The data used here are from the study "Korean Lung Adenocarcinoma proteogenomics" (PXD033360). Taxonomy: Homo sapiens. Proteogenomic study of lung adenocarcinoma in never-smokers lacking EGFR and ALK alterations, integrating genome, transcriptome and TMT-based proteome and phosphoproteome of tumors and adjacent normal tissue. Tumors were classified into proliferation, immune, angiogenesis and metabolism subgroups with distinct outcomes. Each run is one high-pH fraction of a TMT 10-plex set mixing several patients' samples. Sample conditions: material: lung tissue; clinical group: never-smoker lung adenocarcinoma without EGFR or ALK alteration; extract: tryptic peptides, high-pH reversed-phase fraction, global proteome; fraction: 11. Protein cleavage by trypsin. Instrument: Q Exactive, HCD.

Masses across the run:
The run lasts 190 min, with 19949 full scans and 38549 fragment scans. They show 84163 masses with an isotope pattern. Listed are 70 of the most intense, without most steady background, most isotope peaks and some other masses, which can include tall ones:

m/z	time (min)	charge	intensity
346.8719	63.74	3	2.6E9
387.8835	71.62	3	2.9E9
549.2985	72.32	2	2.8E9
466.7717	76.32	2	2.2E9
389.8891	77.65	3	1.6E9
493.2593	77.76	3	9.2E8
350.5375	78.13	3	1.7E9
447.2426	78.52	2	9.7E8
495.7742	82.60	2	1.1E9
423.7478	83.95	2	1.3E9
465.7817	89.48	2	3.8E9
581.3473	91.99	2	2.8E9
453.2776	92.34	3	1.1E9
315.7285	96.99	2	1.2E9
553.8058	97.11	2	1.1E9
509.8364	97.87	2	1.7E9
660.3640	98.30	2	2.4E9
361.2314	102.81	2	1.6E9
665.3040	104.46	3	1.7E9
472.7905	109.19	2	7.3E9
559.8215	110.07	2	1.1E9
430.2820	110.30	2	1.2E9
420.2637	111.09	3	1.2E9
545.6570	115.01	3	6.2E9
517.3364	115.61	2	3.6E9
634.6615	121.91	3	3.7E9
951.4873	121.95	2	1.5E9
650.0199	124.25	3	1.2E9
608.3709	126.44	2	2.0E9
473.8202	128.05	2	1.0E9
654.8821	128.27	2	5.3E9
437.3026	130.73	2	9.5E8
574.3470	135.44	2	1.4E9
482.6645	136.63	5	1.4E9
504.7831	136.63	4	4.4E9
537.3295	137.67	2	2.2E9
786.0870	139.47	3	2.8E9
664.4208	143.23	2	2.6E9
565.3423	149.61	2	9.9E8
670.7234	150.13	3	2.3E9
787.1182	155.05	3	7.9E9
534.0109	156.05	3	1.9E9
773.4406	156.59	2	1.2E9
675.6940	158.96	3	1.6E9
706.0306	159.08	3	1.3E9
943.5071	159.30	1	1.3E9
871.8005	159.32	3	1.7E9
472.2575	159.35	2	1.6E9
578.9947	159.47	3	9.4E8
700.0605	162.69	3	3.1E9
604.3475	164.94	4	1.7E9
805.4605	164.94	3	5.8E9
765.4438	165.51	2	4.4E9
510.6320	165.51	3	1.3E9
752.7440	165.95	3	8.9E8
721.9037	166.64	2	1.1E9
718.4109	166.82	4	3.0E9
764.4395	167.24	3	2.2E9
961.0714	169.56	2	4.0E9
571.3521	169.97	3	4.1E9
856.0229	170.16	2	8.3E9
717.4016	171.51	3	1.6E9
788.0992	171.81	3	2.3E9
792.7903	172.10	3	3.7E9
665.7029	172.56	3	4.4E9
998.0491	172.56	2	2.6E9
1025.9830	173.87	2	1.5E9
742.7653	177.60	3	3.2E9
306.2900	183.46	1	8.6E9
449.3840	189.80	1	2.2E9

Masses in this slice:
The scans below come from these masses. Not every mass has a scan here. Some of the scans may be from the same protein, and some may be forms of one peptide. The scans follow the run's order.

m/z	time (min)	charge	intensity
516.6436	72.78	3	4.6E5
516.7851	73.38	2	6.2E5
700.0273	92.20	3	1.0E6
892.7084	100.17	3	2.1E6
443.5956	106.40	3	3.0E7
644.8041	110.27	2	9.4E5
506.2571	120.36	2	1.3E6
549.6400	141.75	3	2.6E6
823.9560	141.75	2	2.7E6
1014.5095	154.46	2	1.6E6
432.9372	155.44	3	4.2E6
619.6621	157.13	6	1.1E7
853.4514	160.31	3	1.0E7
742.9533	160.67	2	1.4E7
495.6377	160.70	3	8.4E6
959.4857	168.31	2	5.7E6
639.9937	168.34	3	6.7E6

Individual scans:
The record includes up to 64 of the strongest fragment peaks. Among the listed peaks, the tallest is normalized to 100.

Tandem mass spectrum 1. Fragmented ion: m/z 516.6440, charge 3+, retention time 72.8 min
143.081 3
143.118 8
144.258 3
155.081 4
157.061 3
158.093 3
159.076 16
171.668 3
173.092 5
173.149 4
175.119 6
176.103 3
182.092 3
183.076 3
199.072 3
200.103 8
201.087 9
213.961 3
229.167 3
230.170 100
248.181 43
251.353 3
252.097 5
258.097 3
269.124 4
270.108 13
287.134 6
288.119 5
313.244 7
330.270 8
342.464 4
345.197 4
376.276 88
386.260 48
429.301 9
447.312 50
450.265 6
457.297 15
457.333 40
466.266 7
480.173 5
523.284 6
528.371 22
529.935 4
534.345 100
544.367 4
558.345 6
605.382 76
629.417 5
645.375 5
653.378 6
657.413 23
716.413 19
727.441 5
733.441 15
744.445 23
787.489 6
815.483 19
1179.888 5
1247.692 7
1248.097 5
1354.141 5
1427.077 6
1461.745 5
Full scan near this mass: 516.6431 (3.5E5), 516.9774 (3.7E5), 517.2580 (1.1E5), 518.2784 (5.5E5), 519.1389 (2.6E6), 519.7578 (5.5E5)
Peptide matches: {"VK(+229.16)AESAQASAK(+229.16)": 0.99}
Interpreted peaks:
143.081 3 n/a
143.118 8 n/a
144.258 3 n/a
155.081 4 n/a
157.061 3 n/a
158.093 3 n/a
159.076 16 internal-SA
171.668 3 n/a
173.092 5 internal-AE-28
173.149 4 n/a
175.119 6 n/a
176.103 3 n/a
182.092 3 n/a
183.076 3 internal-AE-18
199.072 3 n/a
200.103 8 internal-AQ
201.087 9 internal-AE
213.961 3 n/a
229.167 3 n/a
230.170 100 cleaved tag
248.181 43 n/a
251.353 3 n/a
252.097 5 n/a
258.097 3 n/a
269.124 4 internal-SAQ-18
270.108 13 internal-AES-18
287.134 6 internal-SAQ
288.119 5 internal-AES
313.244 7 n/a
330.270 8 n/a
342.464 4 n/a
345.197 4 n/a
376.276 88 y1
386.260 48 n/a
429.301 9 y2-18
447.312 50 y2
450.265 6 n/a
457.297 15 n/a
457.333 40 b2
466.266 7 n/a
480.173 5 n/a
523.284 6 n/a
528.371 22 b3
529.935 4 n/a
534.345 100 y3
544.367 4 n/a
558.345 6 internal-K(+229.16)AE
605.382 76 y4
629.417 5 a4
645.375 5 internal-K(+229.16)AES
653.378 6 n/a
657.413 23 b4
716.413 19 y5-17
727.441 5 n/a
733.441 15 y5
744.445 23 b5
787.489 6 a6
815.483 19 b6
1179.888 5 n/a
1247.692 7 n/a
1248.097 5 n/a
1354.141 5 n/a
1427.077 6 n/a
1461.745 5 n/a

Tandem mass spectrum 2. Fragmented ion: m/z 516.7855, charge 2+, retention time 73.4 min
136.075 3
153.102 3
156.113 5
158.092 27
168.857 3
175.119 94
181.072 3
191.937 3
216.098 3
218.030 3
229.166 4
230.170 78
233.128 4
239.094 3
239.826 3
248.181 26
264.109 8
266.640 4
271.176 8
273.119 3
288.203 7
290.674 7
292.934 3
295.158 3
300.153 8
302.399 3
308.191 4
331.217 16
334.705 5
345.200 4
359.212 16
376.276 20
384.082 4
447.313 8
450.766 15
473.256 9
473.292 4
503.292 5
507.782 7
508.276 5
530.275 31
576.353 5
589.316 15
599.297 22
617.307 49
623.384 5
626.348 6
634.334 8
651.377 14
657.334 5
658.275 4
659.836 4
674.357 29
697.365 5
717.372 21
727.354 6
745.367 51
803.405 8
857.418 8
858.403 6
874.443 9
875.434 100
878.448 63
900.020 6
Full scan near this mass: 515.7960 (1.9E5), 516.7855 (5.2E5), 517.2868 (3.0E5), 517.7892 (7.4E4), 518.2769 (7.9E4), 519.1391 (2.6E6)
Peptide matches: {"(+229.16)-ENGSQLR": 0.99}
Interpreted peaks:
136.075 3 n/a
153.102 3 n/a
156.113 5 n/a
158.092 27 y1-17
168.857 3 n/a
175.119 94 y1
181.072 3 n/a
191.937 3 n/a
216.098 3 internal-SQ
218.030 3 n/a
229.166 4 n/a
230.170 78 cleaved tag
233.128 4 n/a
239.094 3 n/a
239.826 3 n/a
248.181 26 n/a
264.109 8 n/a
266.640 4 n/a
271.176 8 y2-17
273.119 3 internal-GSQ
288.203 7 y2
290.674 7 n/a
292.934 3 n/a
295.158 3 n/a
300.153 8 n/a
302.399 3 n/a
308.191 4 n/a
331.217 16 a1
334.705 5 n/a
345.200 4 n/a
359.212 16 b1
376.276 20 n/a
384.082 4 n/a
447.313 8 n/a
450.766 15 n/a
473.256 9 b2
473.292 4 n/a
503.292 5 y4
507.782 7 prec-18(2+)
508.276 5 prec-17(2+)
530.275 31 b3
576.353 5 n/a
589.316 15 a4
599.297 22 b4-18
617.307 49 b4
623.384 5 n/a
626.348 6 n/a
634.334 8 n/a
651.377 14 n/a
657.334 5 y6-17
658.275 4 n/a
659.836 4 n/a
674.357 29 y6
697.365 5 n/a
717.372 21 a5
727.354 6 b5-18
745.367 51 b5
803.405 8 n/a
857.418 8 n/a
858.403 6 n/a
874.443 9 n/a
875.434 100 n/a
878.448 63 n/a
900.020 6 n/a

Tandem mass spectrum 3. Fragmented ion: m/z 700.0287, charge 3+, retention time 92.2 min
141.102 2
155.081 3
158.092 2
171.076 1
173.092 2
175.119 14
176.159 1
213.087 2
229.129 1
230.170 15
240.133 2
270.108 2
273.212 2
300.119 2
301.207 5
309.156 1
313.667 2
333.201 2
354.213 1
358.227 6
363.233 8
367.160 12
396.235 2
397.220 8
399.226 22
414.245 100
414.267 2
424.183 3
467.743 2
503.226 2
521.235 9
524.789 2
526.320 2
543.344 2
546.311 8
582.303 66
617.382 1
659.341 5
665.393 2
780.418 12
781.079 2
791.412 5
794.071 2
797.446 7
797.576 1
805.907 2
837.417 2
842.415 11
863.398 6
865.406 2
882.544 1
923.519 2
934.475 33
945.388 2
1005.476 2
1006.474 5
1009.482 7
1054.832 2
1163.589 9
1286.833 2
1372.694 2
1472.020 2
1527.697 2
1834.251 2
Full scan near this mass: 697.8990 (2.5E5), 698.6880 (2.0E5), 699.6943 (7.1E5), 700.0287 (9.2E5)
Peptide matches: {"(+229.16)-AGPARDPGPDPGPGPDPAAR picked at isotope +1": 0.99}
Interpreted peaks:
141.102 2 n/a
155.081 3 internal-GP
158.092 2 y1-17
171.076 1 n/a
173.092 2 n/a
175.119 14 y1
176.159 1 n/a
213.087 2 internal-DP
229.129 1 y2-17
230.170 15 cleaved tag
240.133 2 internal-PAA
270.108 2 internal-DPG
273.212 2 a1
300.119 2 n/a
301.207 5 b1
309.156 1 internal-PGPG
313.667 2 y6(2+)
333.201 2 b5-17(2+)
354.213 1 n/a
358.227 6 b2
363.233 8 n/a
367.160 12 internal-DPGP
396.235 2 y4-18
397.220 8 y4-17
399.226 22 b6(2+)
414.245 100 y4
414.267 2 n/a
424.183 3 n/a
467.743 2 y10(2+)
503.226 2 n/a
521.235 9 internal-PGPDPG
524.789 2 b9(2+)
526.320 2 b4
543.344 2 n/a
546.311 8 n/a
582.303 66 b10(2+)
617.382 1 n/a
659.341 5 b12(2+)
665.393 2 b5-17
780.418 12 b6-17
781.079 2 n/a
791.412 5 n/a
794.071 2 n/a
797.446 7 b6
797.576 1 n/a
805.907 2 n/a
837.417 2 y9
842.415 11 b16(2+)
863.398 6 n/a
865.406 2 n/a
882.544 1 n/a
923.519 2 n/a
934.475 33 y10
945.388 2 n/a
1005.476 2 n/a
1006.474 5 n/a
1009.482 7 n/a
1054.832 2 n/a
1163.589 9 b10
1286.833 2 n/a
1372.694 2 n/a
1472.020 2 n/a
1527.697 2 n/a
1834.251 2 n/a

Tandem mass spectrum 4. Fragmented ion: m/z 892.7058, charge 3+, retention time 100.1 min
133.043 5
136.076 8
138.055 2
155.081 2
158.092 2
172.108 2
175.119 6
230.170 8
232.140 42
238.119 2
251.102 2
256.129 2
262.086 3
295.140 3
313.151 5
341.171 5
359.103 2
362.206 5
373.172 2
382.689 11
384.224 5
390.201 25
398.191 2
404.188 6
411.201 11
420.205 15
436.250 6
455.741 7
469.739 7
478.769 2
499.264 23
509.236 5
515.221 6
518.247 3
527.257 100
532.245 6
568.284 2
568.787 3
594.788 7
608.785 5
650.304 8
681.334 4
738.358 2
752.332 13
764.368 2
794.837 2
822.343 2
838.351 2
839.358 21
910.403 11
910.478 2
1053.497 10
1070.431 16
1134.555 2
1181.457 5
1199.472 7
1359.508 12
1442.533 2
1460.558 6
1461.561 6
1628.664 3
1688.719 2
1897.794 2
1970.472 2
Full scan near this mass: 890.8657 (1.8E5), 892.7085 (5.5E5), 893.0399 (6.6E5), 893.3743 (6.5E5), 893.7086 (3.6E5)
Peptide matches: {"(+229.16)-C(+57.02)HPGTGVDYTC(+57.02)EC(+57.02)ASGYQGDGR": 0.99}
Interpreted peaks:
133.043 5 C(cam) immonium
136.076 8 Y immonium
138.055 2 n/a
155.081 2 internal-PG
158.092 2 y1-17
172.108 2 n/a
175.119 6 y1
230.170 8 cleaved tag
232.140 42 y2
238.119 2 internal-PGT-18
251.102 2 n/a
256.129 2 internal-PGT
262.086 3 internal-TC(+57.02)
295.140 3 n/a
313.151 5 internal-PGTG
341.171 5 b4(2+)
359.103 2 n/a
362.206 5 a1
373.172 2 internal-TGVD
382.689 11 b5-18(2+)
384.224 5 n/a
390.201 25 b1
398.191 2 n/a
404.188 6 y4
411.201 11 b6-18(2+)
420.205 15 b6(2+)
436.250 6 n/a
455.741 7 n/a
469.739 7 b7(2+)
478.769 2 n/a
499.264 23 a2
509.236 5 n/a
515.221 6 y5-17
518.247 3 b8-18(2+)
527.257 100 b2
532.245 6 y5
568.284 2 n/a
568.787 3 n/a
594.788 7 n/a
608.785 5 b9(2+)
650.304 8 b10-18(2+)
681.334 4 b4
738.358 2 n/a
752.332 13 y7
764.368 2 b5-18
794.837 2 b12-18(2+)
822.343 2 y8-17
838.351 2 n/a
839.358 21 y8
910.403 11 y9
910.478 2 n/a
1053.497 10 b8
1070.431 16 y10
1134.555 2 n/a
1181.457 5 y11-18
1199.472 7 y11
1359.508 12 y12
1442.533 2 y13-18
1460.558 6 y13
1461.561 6 y13 isotope
1628.664 3 n/a
1688.719 2 n/a
1897.794 2 n/a
1970.472 2 n/a

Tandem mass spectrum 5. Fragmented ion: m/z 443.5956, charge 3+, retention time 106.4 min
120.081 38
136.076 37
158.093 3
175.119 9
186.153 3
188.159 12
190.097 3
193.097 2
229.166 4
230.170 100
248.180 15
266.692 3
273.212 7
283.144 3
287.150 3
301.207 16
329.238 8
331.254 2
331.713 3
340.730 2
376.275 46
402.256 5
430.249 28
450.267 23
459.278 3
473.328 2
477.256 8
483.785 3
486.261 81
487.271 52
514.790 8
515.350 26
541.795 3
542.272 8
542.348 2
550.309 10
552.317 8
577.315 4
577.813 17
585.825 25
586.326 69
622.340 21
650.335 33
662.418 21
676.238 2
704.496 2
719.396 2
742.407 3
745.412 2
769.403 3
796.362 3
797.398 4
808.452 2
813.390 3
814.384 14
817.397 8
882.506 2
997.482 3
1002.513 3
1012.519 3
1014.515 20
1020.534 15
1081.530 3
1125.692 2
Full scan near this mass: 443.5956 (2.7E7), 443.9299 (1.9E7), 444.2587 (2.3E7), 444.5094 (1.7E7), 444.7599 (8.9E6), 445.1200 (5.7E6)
Peptide matches: {"(+229.16)-AEGYFRK(+229.16)": 0.99}
Interpreted peaks:
120.081 38 F immonium
136.076 37 Y immonium
158.093 3 n/a
175.119 9 n/a
186.153 3 n/a
188.159 12 n/a
190.097 3 n/a
193.097 2 n/a
229.166 4 n/a
230.170 100 cleaved tag
248.180 15 n/a
266.692 3 y2(2+)
273.212 7 a1
283.144 3 n/a
287.150 3 n/a
301.207 16 b1
329.238 8 n/a
331.254 2 n/a
331.713 3 y3-17(2+)
340.730 2 n/a
376.275 46 y1
402.256 5 a2
430.249 28 b2
450.267 23 y5(2+)
459.278 3 a3
473.328 2 n/a
477.256 8 b6(2+)
483.785 3 n/a
486.261 81 n/a
487.271 52 b3
514.790 8 y6(2+)
515.350 26 y2-17
541.795 3 n/a
542.272 8 n/a
542.348 2 n/a
550.309 10 n/a
552.317 8 n/a
577.315 4 n/a
577.813 17 n/a
585.825 25 n/a
586.326 69 n/a
622.340 21 a4
650.335 33 b4
662.418 21 y3-17
676.238 2 n/a
704.496 2 n/a
719.396 2 n/a
742.407 3 n/a
745.412 2 n/a
769.403 3 a5
796.362 3 n/a
797.398 4 b5
808.452 2 n/a
813.390 3 n/a
814.384 14 n/a
817.397 8 n/a
882.506 2 y5-17
997.482 3 n/a
1002.513 3 n/a
1012.519 3 n/a
1014.515 20 n/a
1020.534 15 n/a
1081.530 3 n/a
1125.692 2 n/a

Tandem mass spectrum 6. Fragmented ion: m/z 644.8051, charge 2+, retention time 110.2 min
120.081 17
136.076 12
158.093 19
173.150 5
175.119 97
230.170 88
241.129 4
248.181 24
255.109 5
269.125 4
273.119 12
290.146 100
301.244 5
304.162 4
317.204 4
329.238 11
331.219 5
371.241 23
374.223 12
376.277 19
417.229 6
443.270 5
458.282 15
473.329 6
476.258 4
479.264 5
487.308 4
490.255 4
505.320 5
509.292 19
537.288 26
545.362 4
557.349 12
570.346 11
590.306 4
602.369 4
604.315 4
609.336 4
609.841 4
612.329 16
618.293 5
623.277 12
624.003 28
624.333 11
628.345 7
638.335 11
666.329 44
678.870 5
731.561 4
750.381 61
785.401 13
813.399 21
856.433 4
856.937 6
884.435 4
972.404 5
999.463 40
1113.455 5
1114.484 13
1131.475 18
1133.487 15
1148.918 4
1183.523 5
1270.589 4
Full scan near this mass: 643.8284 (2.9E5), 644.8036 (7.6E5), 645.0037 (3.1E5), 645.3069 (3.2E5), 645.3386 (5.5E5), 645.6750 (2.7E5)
Peptide matches: {"(+229.16)-SGYEFADDR": 0.99}
Interpreted peaks:
120.081 17 F immonium
136.076 12 Y immonium
158.093 19 y1-17
173.150 5 n/a
175.119 97 y1
230.170 88 cleaved tag
241.129 4 n/a
248.181 24 n/a
255.109 5 n/a
269.125 4 n/a
273.119 12 y2-17
290.146 100 y2
301.244 5 n/a
304.162 4 n/a
317.204 4 b1
329.238 11 n/a
331.219 5 n/a
371.241 23 n/a
374.223 12 b2
376.277 19 n/a
417.229 6 n/a
443.270 5 n/a
458.282 15 n/a
473.329 6 n/a
476.258 4 n/a
479.264 5 n/a
487.308 4 n/a
490.255 4 n/a
505.320 5 n/a
509.292 19 a3
537.288 26 b3
545.362 4 n/a
557.349 12 n/a
570.346 11 n/a
590.306 4 n/a
602.369 4 n/a
604.315 4 n/a
609.336 4 n/a
609.841 4 n/a
612.329 16 n/a
618.293 5 n/a
623.277 12 y5
624.003 28 n/a
624.333 11 n/a
628.345 7 n/a
638.335 11 a4
666.329 44 b4
678.870 5 n/a
731.561 4 n/a
750.381 61 n/a
785.401 13 a5
813.399 21 b5
856.433 4 n/a
856.937 6 n/a
884.435 4 b6
972.404 5 y8
999.463 40 b7
1113.455 5 n/a
1114.484 13 b8
1131.475 18 n/a
1133.487 15 n/a
1148.918 4 n/a
1183.523 5 n/a
1270.589 4 n/a

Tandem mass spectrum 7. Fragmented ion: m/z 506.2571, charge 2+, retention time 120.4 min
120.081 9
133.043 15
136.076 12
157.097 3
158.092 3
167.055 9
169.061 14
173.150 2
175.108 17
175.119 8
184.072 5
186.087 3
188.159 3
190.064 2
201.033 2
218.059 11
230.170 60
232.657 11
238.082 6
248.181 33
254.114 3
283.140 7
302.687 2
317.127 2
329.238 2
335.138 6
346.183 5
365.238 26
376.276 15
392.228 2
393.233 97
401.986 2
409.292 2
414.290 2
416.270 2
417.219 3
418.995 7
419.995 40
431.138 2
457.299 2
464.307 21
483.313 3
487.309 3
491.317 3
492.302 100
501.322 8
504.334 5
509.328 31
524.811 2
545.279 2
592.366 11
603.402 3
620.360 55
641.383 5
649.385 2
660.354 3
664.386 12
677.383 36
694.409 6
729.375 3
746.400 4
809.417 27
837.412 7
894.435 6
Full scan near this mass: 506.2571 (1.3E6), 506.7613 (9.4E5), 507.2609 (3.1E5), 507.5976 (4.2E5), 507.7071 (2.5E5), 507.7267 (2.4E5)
Peptide matches: {"(+229.16)-YVQGC(+57.02)GV": 0.90}
Interpreted peaks:
120.081 9 n/a
133.043 15 C(cam) immonium
136.076 12 Y immonium
157.097 3 y2-18
158.092 3 internal-QG-28
167.055 9 n/a
169.061 14 n/a
173.150 2 n/a
175.108 17 y2
175.119 8 n/a
184.072 5 n/a
186.087 3 internal-QG
188.159 3 n/a
190.064 2 internal-GC(+57.02)-28
201.033 2 n/a
218.059 11 internal-GC(+57.02)
230.170 60 cleaved tag
232.657 11 n/a
238.082 6 n/a
248.181 33 n/a
254.114 3 n/a
283.140 7 n/a
302.687 2 n/a
317.127 2 y3-18
329.238 2 n/a
335.138 6 y3
346.183 5 n/a
365.238 26 a1
376.276 15 n/a
392.228 2 n/a
393.233 97 b1
401.986 2 n/a
409.292 2 n/a
414.290 2 n/a
416.270 2 n/a
417.219 3 n/a
418.995 7 n/a
419.995 40 n/a
431.138 2 n/a
457.299 2 n/a
464.307 21 a2
483.313 3 n/a
487.309 3 n/a
491.317 3 n/a
492.302 100 b2
501.322 8 n/a
504.334 5 n/a
509.328 31 n/a
524.811 2 n/a
545.279 2 n/a
592.366 11 a3
603.402 3 n/a
620.360 55 b3
641.383 5 n/a
649.385 2 a4
660.354 3 b4-17
664.386 12 n/a
677.383 36 b4
694.409 6 n/a
729.375 3 n/a
746.400 4 n/a
809.417 27 a5
837.412 7 b5
894.435 6 b6

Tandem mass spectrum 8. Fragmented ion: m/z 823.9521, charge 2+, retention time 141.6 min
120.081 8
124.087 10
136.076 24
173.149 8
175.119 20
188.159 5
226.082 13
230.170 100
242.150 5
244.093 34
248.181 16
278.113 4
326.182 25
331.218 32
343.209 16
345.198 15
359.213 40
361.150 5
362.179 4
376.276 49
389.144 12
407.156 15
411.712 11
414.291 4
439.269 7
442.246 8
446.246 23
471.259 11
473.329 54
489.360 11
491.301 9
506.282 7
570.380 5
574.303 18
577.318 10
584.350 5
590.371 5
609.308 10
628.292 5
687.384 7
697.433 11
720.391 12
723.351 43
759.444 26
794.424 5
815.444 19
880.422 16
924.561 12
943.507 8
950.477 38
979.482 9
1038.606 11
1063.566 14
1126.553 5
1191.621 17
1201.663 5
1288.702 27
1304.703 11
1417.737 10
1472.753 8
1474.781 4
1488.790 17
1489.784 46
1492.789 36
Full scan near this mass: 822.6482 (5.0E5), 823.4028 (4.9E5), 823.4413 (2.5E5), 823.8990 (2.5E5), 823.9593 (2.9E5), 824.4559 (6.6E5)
Peptide matches: {"(+229.16)-ESYNVQLQLPAR": 0.90}
Interpreted peaks:
120.081 8 n/a
124.087 10 n/a
136.076 24 Y immonium
173.149 8 n/a
175.119 20 y1
188.159 5 n/a
226.082 13 n/a
230.170 100 cleaved tag
242.150 5 n/a
244.093 34 n/a
248.181 16 n/a
278.113 4 n/a
326.182 25 y3-17
331.218 32 a1
343.209 16 y3
345.198 15 n/a
359.213 40 b1
361.150 5 n/a
362.179 4 n/a
376.276 49 n/a
389.144 12 n/a
407.156 15 n/a
411.712 11 n/a
414.291 4 n/a
439.269 7 y4-17
442.246 8 n/a
446.246 23 b2
471.259 11 n/a
473.329 54 n/a
489.360 11 n/a
491.301 9 n/a
506.282 7 n/a
570.380 5 n/a
574.303 18 n/a
577.318 10 n/a
584.350 5 y5
590.371 5 n/a
609.308 10 b3
628.292 5 n/a
687.384 7 n/a
697.433 11 y6
720.391 12 n/a
723.351 43 b4
759.444 26 n/a
794.424 5 n/a
815.444 19 prec-17(2+)
880.422 16 n/a
924.561 12 y8
943.507 8 n/a
950.477 38 b6
979.482 9 n/a
1038.606 11 y9
1063.566 14 b7
1126.553 5 n/a
1191.621 17 b8
1201.663 5 y10
1288.702 27 y11
1304.703 11 b9
1417.737 10 n/a
1472.753 8 n/a
1474.781 4 n/a
1488.790 17 n/a
1489.784 46 n/a
1492.789 36 n/a

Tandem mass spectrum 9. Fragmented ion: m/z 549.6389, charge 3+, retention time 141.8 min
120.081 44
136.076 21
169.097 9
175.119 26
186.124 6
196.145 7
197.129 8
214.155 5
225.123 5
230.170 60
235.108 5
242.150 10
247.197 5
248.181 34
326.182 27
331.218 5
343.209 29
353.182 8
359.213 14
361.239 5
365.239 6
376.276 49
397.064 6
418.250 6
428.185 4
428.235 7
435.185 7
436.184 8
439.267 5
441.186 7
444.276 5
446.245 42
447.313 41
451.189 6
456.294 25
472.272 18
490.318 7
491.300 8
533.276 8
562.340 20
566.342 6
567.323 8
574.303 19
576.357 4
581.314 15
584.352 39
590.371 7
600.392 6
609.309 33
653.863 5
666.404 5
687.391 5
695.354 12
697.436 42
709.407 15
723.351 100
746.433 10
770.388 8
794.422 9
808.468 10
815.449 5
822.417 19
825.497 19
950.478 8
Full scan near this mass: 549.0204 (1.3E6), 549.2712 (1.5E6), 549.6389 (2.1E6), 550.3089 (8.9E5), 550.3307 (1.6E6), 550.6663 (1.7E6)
The same neutral mass as scan 8, at another charge and at about the same time. Recurring here: that scan's b2, b3, b4, b6, y1, y3, y5 and y6.
Peptide matches: {"(+229.16)-ESYNVQLQLPAR": 0.99}
Interpreted peaks:
120.081 44 n/a
136.076 21 Y immonium
169.097 9 internal-PA
175.119 26 y1
186.124 6 n/a
196.145 7 n/a
197.129 8 n/a
214.155 5 internal-QL-28
225.123 5 n/a
230.170 60 cleaved tag
235.108 5 n/a
242.150 10 internal-QL
247.197 5 n/a
248.181 34 n/a
326.182 27 y3-17
331.218 5 a1
343.209 29 y3
353.182 8 n/a
359.213 14 b1
361.239 5 n/a
365.239 6 n/a
376.276 49 n/a
397.064 6 n/a
418.250 6 a2
428.185 4 n/a
428.235 7 b2-18
435.185 7 n/a
436.184 8 n/a
439.267 5 y4-17
441.186 7 n/a
444.276 5 n/a
446.245 42 b2
447.313 41 n/a
451.189 6 n/a
456.294 25 y4
472.272 18 n/a
490.318 7 n/a
491.300 8 n/a
533.276 8 n/a
562.340 20 n/a
566.342 6 n/a
567.323 8 y5-17
574.303 19 n/a
576.357 4 n/a
581.314 15 a3
584.352 39 y5
590.371 7 n/a
600.392 6 n/a
609.309 33 b3
653.863 5 n/a
666.404 5 n/a
687.391 5 n/a
695.354 12 a4
697.436 42 y6
709.407 15 n/a
723.351 100 b4
746.433 10 n/a
770.388 8 n/a
794.422 9 a5
808.468 10 y7-17
815.449 5 n/a
822.417 19 b5
825.497 19 y7
950.478 8 b6
Probably co-isolated: (+229.16)-DTQLQQIVDK(+229.16)/3 at m/z 549.32, with y1 376.276, y2 491.300, b3 574.303, y3 590.371, b4 687.391, b5 815.449

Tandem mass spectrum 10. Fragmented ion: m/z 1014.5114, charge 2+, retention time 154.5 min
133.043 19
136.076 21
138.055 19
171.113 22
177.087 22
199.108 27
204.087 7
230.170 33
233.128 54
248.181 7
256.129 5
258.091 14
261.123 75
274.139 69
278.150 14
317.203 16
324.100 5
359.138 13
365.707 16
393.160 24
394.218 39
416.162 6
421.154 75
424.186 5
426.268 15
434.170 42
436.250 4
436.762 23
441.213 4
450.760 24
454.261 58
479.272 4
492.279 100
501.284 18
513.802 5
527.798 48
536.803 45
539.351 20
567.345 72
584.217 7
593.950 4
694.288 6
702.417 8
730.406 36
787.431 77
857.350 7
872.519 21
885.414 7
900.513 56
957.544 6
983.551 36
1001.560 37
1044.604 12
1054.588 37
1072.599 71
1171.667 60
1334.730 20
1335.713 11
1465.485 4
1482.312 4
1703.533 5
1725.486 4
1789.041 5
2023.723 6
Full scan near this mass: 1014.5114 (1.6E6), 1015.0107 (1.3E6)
Peptide matches: {"(+229.16)-SHLYGITAVYPYC(+57.02)PTG": 0.99}
Interpreted peaks:
133.043 19 C(cam) immonium
136.076 21 Y immonium
138.055 19 n/a
171.113 22 internal-GI
177.087 22 y2
199.108 27 internal-PT
204.087 7 n/a
230.170 33 cleaved tag
233.128 54 internal-YP-28
248.181 7 n/a
256.129 5 y3-18
258.091 14 internal-C(+57.02)P
261.123 75 internal-YP
274.139 69 y3
278.150 14 n/a
317.203 16 b1
324.100 5 internal-YC(+57.02)
359.138 13 internal-C(+57.02)PT
365.707 16 n/a
393.160 24 n/a
394.218 39 n/a
416.162 6 y4-18
421.154 75 internal-PYC(+57.02)
424.186 5 internal-YPY
426.268 15 a2
434.170 42 y4
436.250 4 b2-18
436.762 23 n/a
441.213 4 n/a
450.760 24 n/a
454.261 58 b2
479.272 4 n/a
492.279 100 n/a
501.284 18 n/a
513.802 5 n/a
527.798 48 b8-18(2+)
536.803 45 b8(2+)
539.351 20 a3
567.345 72 b3
584.217 7 internal-YPYC(+57.02)
593.950 4 n/a
694.288 6 y6
702.417 8 a4
730.406 36 b4
787.431 77 b5
857.350 7 y7
872.519 21 a6
885.414 7 n/a
900.513 56 b6
957.544 6 n/a
983.551 36 b7-18
1001.560 37 b7
1044.604 12 a8
1054.588 37 b8-18
1072.599 71 b8
1171.667 60 b9
1334.730 20 b10
1335.713 11 n/a
1465.485 4 n/a
1482.312 4 n/a
1703.533 5 n/a
1725.486 4 n/a
1789.041 5 n/a
2023.723 6 n/a

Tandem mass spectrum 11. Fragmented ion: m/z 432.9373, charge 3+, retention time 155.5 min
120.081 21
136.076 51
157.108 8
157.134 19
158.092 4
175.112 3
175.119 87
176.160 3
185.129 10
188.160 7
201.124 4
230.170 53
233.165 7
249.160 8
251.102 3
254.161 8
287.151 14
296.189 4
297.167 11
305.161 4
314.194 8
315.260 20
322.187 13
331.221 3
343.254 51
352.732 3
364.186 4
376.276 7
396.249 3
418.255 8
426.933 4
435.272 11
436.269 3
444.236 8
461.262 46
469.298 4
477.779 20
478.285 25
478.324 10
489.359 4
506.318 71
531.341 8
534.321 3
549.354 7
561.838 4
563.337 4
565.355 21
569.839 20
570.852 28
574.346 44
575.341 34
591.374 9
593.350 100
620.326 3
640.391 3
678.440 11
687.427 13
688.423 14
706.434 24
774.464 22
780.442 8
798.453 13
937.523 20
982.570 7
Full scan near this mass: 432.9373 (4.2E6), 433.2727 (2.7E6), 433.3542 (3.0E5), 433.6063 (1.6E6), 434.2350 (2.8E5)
Peptide matches: {"(+229.16)-LYSLLFRR": 0.99}
Interpreted peaks:
120.081 21 F immonium
136.076 51 Y immonium
157.108 8 y1-18
157.134 19 n/a
158.092 4 y1-17
175.112 3 n/a
175.119 87 y1
176.160 3 n/a
185.129 10 n/a
188.160 7 n/a
201.124 4 internal-SL
230.170 53 cleaved tag
233.165 7 n/a
249.160 8 n/a
251.102 3 internal-YS
254.161 8 n/a
287.151 14 n/a
296.189 4 y4(2+)
297.167 11 n/a
305.161 4 n/a
314.194 8 y2-17
315.260 20 a1
322.187 13 n/a
331.221 3 y2
343.254 51 b1
352.732 3 y5(2+)
364.186 4 internal-YSL
376.276 7 n/a
396.249 3 y6(2+)
418.255 8 n/a
426.933 4 prec-18(3+)
435.272 11 n/a
436.269 3 n/a
444.236 8 n/a
461.262 46 y3-17
469.298 4 n/a
477.779 20 y7(2+)
478.285 25 y3
478.324 10 a2
489.359 4 n/a
506.318 71 b2
531.341 8 n/a
534.321 3 n/a
549.354 7 n/a
561.838 4 n/a
563.337 4 n/a
565.355 21 a3
569.839 20 n/a
570.852 28 n/a
574.346 44 y4-17
575.341 34 b3-18
591.374 9 y4
593.350 100 b3
620.326 3 n/a
640.391 3 n/a
678.440 11 a4
687.427 13 y5-17
688.423 14 b4-18
706.434 24 b4
774.464 22 y6-17
780.442 8 n/a
798.453 13 n/a
937.523 20 y7-17
982.570 7 n/a

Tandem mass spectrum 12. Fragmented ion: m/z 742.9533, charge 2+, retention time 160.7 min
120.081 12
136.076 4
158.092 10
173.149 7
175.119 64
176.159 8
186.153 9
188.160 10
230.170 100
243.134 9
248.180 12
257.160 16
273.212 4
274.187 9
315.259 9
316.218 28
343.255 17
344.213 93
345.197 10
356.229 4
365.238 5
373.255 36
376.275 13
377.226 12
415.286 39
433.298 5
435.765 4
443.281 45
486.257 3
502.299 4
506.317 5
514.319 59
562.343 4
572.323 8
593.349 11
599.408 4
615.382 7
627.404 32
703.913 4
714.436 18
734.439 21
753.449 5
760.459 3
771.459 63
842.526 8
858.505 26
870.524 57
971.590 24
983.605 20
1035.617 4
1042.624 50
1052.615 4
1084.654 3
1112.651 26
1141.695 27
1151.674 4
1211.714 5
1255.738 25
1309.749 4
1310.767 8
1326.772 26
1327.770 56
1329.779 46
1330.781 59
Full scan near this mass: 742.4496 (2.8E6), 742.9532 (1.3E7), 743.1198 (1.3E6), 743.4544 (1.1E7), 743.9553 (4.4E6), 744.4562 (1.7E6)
Peptide matches: {"(+229.16)-NVALSGVLEVVR": 0.99}
Interpreted peaks:
120.081 12 n/a
136.076 4 n/a
158.092 10 y1-17
173.149 7 n/a
175.119 64 y1
176.159 8 n/a
186.153 9 n/a
188.160 10 n/a
230.170 100 cleaved tag
243.134 9 internal-LE
248.180 12 n/a
257.160 16 y2-17
273.212 4 n/a
274.187 9 y2
315.259 9 n/a
316.218 28 a1
343.255 17 n/a
344.213 93 b1
345.197 10 n/a
356.229 4 y3-17
365.238 5 n/a
373.255 36 y3
376.275 13 n/a
377.226 12 n/a
415.286 39 a2
433.298 5 n/a
435.765 4 n/a
443.281 45 b2
486.257 3 n/a
502.299 4 y4
506.317 5 n/a
514.319 59 b3
562.343 4 y11-18(2+)
572.323 8 n/a
593.349 11 n/a
599.408 4 a4
615.382 7 y5
627.404 32 b4
703.913 4 n/a
714.436 18 b5
734.439 21 prec-17(2+)
753.449 5 b6-18
760.459 3 n/a
771.459 63 b6
842.526 8 a7
858.505 26 y8
870.524 57 b7
971.590 24 y9
983.605 20 b8
1035.617 4 n/a
1042.624 50 y10
1052.615 4 n/a
1084.654 3 a9
1112.651 26 b9
1141.695 27 y11
1151.674 4 n/a
1211.714 5 b10
1255.738 25 n/a
1309.749 4 n/a
1310.767 8 n/a
1326.772 26 n/a
1327.770 56 n/a
1329.779 46 n/a
1330.781 59 n/a

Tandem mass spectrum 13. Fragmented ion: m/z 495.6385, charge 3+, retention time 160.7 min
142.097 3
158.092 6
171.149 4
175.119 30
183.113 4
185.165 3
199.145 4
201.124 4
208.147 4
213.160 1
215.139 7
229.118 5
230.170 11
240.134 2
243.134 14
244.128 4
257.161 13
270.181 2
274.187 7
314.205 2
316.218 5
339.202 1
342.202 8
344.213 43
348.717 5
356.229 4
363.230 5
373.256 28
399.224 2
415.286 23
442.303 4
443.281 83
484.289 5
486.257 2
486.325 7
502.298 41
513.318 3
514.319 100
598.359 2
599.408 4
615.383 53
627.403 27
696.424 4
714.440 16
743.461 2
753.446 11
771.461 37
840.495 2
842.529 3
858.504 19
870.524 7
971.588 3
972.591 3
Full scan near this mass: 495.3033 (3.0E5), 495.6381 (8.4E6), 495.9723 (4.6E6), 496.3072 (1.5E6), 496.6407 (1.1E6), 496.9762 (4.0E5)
The same neutral mass as scan 12, at another charge and at about the same time. The peaks in common include scan 12's b7, y1, y2, y3, y4, y5, y8 and y9.
Peptide matches: {"(+229.16)-NVALSGVLEVVR": 0.99}
Interpreted peaks:
142.097 3 n/a
158.092 6 y1-17
171.149 4 internal-VV-28
175.119 30 y1
183.113 4 internal-LS-18
185.165 3 internal-VL-28
199.145 4 internal-VV
201.124 4 internal-LS
208.147 4 n/a
213.160 1 internal-VL
215.139 7 internal-LE-28
229.118 5 internal-EV
230.170 11 cleaved tag
240.134 2 n/a
243.134 14 internal-LE
244.128 4 internal-SGV
257.161 13 y2-17
270.181 2 internal-GVL
274.187 7 y2
314.205 2 n/a
316.218 5 a1
339.202 1 n/a
342.202 8 internal-VLE
344.213 43 b1
348.717 5 n/a
356.229 4 y3-17
363.230 5 n/a
373.256 28 y3
399.224 2 internal-GVLE
415.286 23 a2
442.303 4 n/a
443.281 83 b2
484.289 5 y4-18
486.257 2 n/a
486.325 7 a3
502.298 41 y4
513.318 3 n/a
514.319 100 b3
598.359 2 y5-17
599.408 4 a4
615.383 53 y5
627.403 27 b4
696.424 4 b5-18
714.440 16 b5
743.461 2 a6
753.446 11 b6-18
771.461 37 b6
840.495 2 y8-18
842.529 3 a7
858.504 19 y8
870.524 7 b7
971.588 3 y9
972.591 3 y9 isotope

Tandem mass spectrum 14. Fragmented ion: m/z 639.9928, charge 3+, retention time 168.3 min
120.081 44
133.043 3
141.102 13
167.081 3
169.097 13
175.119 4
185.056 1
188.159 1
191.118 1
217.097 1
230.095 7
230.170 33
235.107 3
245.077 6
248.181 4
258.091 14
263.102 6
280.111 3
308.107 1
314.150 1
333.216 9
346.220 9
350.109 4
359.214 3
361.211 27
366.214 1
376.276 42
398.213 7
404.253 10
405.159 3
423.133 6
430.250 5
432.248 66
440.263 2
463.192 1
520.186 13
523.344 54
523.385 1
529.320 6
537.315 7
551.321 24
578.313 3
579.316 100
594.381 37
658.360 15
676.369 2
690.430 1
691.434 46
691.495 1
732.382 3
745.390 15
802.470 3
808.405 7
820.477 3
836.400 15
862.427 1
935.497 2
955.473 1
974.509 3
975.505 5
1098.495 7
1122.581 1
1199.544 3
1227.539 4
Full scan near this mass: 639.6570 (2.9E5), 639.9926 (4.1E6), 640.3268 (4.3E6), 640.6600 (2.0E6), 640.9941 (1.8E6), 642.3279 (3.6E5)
Peptide matches: {"(+229.16)-MAFPC(+57.02)FDEPAFK(+229.16)": 0.99}
Interpreted peaks:
120.081 44 F immonium
133.043 3 C(cam) immonium
141.102 13 internal-PA-28
167.081 3 n/a
169.097 13 internal-PA
175.119 4 n/a
185.056 1 n/a
188.159 1 n/a
191.118 1 n/a
217.097 1 n/a
230.095 7 internal-PC(+57.02)-28
230.170 33 cleaved tag
235.107 3 internal-FD-28
245.077 6 internal-DE
248.181 4 n/a
258.091 14 internal-PC(+57.02)
263.102 6 internal-FD
280.111 3 internal-C(+57.02)F-28
308.107 1 internal-C(+57.02)F
314.150 1 n/a
333.216 9 a1
346.220 9 y4(2+)
350.109 4 n/a
359.214 3 n/a
361.211 27 b1
366.214 1 n/a
376.276 42 y1
398.213 7 n/a
404.253 10 a2
405.159 3 internal-FPC(+57.02)
423.133 6 internal-C(+57.02)FD
430.250 5 n/a
432.248 66 b2
440.263 2 n/a
463.192 1 n/a
520.186 13 internal-PC(+57.02)FD
523.344 54 y2
523.385 1 n/a
529.320 6 n/a
537.315 7 n/a
551.321 24 a3
578.313 3 n/a
579.316 100 b3
594.381 37 y3
658.360 15 b4-18
676.369 2 b4
690.430 1 n/a
691.434 46 y4
691.495 1 n/a
732.382 3 n/a
745.390 15 n/a
802.470 3 y5-18
808.405 7 a5
820.477 3 y5
836.400 15 b5
862.427 1 n/a
935.497 2 y6
955.473 1 n/a
974.509 3 n/a
975.505 5 n/a
1098.495 7 b7
1122.581 1 n/a
1199.544 3 a8
1227.539 4 b8

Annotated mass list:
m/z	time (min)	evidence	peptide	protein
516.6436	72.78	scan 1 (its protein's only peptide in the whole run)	VK(+229.16)AESAQASAK(+229.16)	GBP1 (or a close relative) (rests on one peptide)
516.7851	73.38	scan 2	(+229.16)-ENGSQLR	ERAP1
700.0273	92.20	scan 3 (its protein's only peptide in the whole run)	(+229.16)-AGPARDPGPDPGPGPDPAAR picked at isotope +1	TRIM65 (rests on one peptide)
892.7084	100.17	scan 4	(+229.16)-C(+57.02)HPGTGVDYTC(+57.02)EC(+57.02)ASGYQGDGR	NID2
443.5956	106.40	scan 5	(+229.16)-AEGYFRK(+229.16)	ERAP1 (or a close relative)
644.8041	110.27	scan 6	(+229.16)-SGYEFADDR	NID2
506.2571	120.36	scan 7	(+229.16)-YVQGC(+57.02)GV	LYZ
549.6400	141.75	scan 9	(+229.16)-ESYNVQLQLPAR	NID2
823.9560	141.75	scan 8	(+229.16)-ESYNVQLQLPAR	NID2
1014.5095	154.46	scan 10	(+229.16)-SHLYGITAVYPYC(+57.02)PTG	NID2
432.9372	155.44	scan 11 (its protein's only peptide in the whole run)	(+229.16)-LYSLLFRR	UQCR10 (rests on one peptide)
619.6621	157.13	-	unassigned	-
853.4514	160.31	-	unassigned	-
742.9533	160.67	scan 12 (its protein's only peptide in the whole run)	(+229.16)-NVALSGVLEVVR	TRIM65 (rests on one peptide)
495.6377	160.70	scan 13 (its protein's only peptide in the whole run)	(+229.16)-NVALSGVLEVVR	TRIM65 (rests on one peptide)
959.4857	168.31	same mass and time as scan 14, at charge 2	(+229.16)-MAFPC(+57.02)FDEPAFK(+229.16)	ERAP1
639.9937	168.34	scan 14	(+229.16)-MAFPC(+57.02)FDEPAFK(+229.16)	ERAP1

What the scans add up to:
- Scans 2, 5 and 14: 3 peptides of Endoplasmic reticulum aminopeptidase 1 (ERAP1, Q9NZ08). These scans cover residues 189-200, 747-753 and 900-906 of its 941 residues. 1 of the peptides could also come from a close relative.
- Scans 3, 12 and 13: 2 peptides of E3 ubiquitin-protein ligase TRIM65 (TRIM65, Q6PJ69). These scans cover residues 63-94 of its 517 residues.
- Scans 4, 6, 8, 9 and 10: 4 peptides of Nidogen-2 (NID2, Q14112). These scans cover residues 213-224, 776-797, 831-839 and 1358-1373 of its 1375 residues.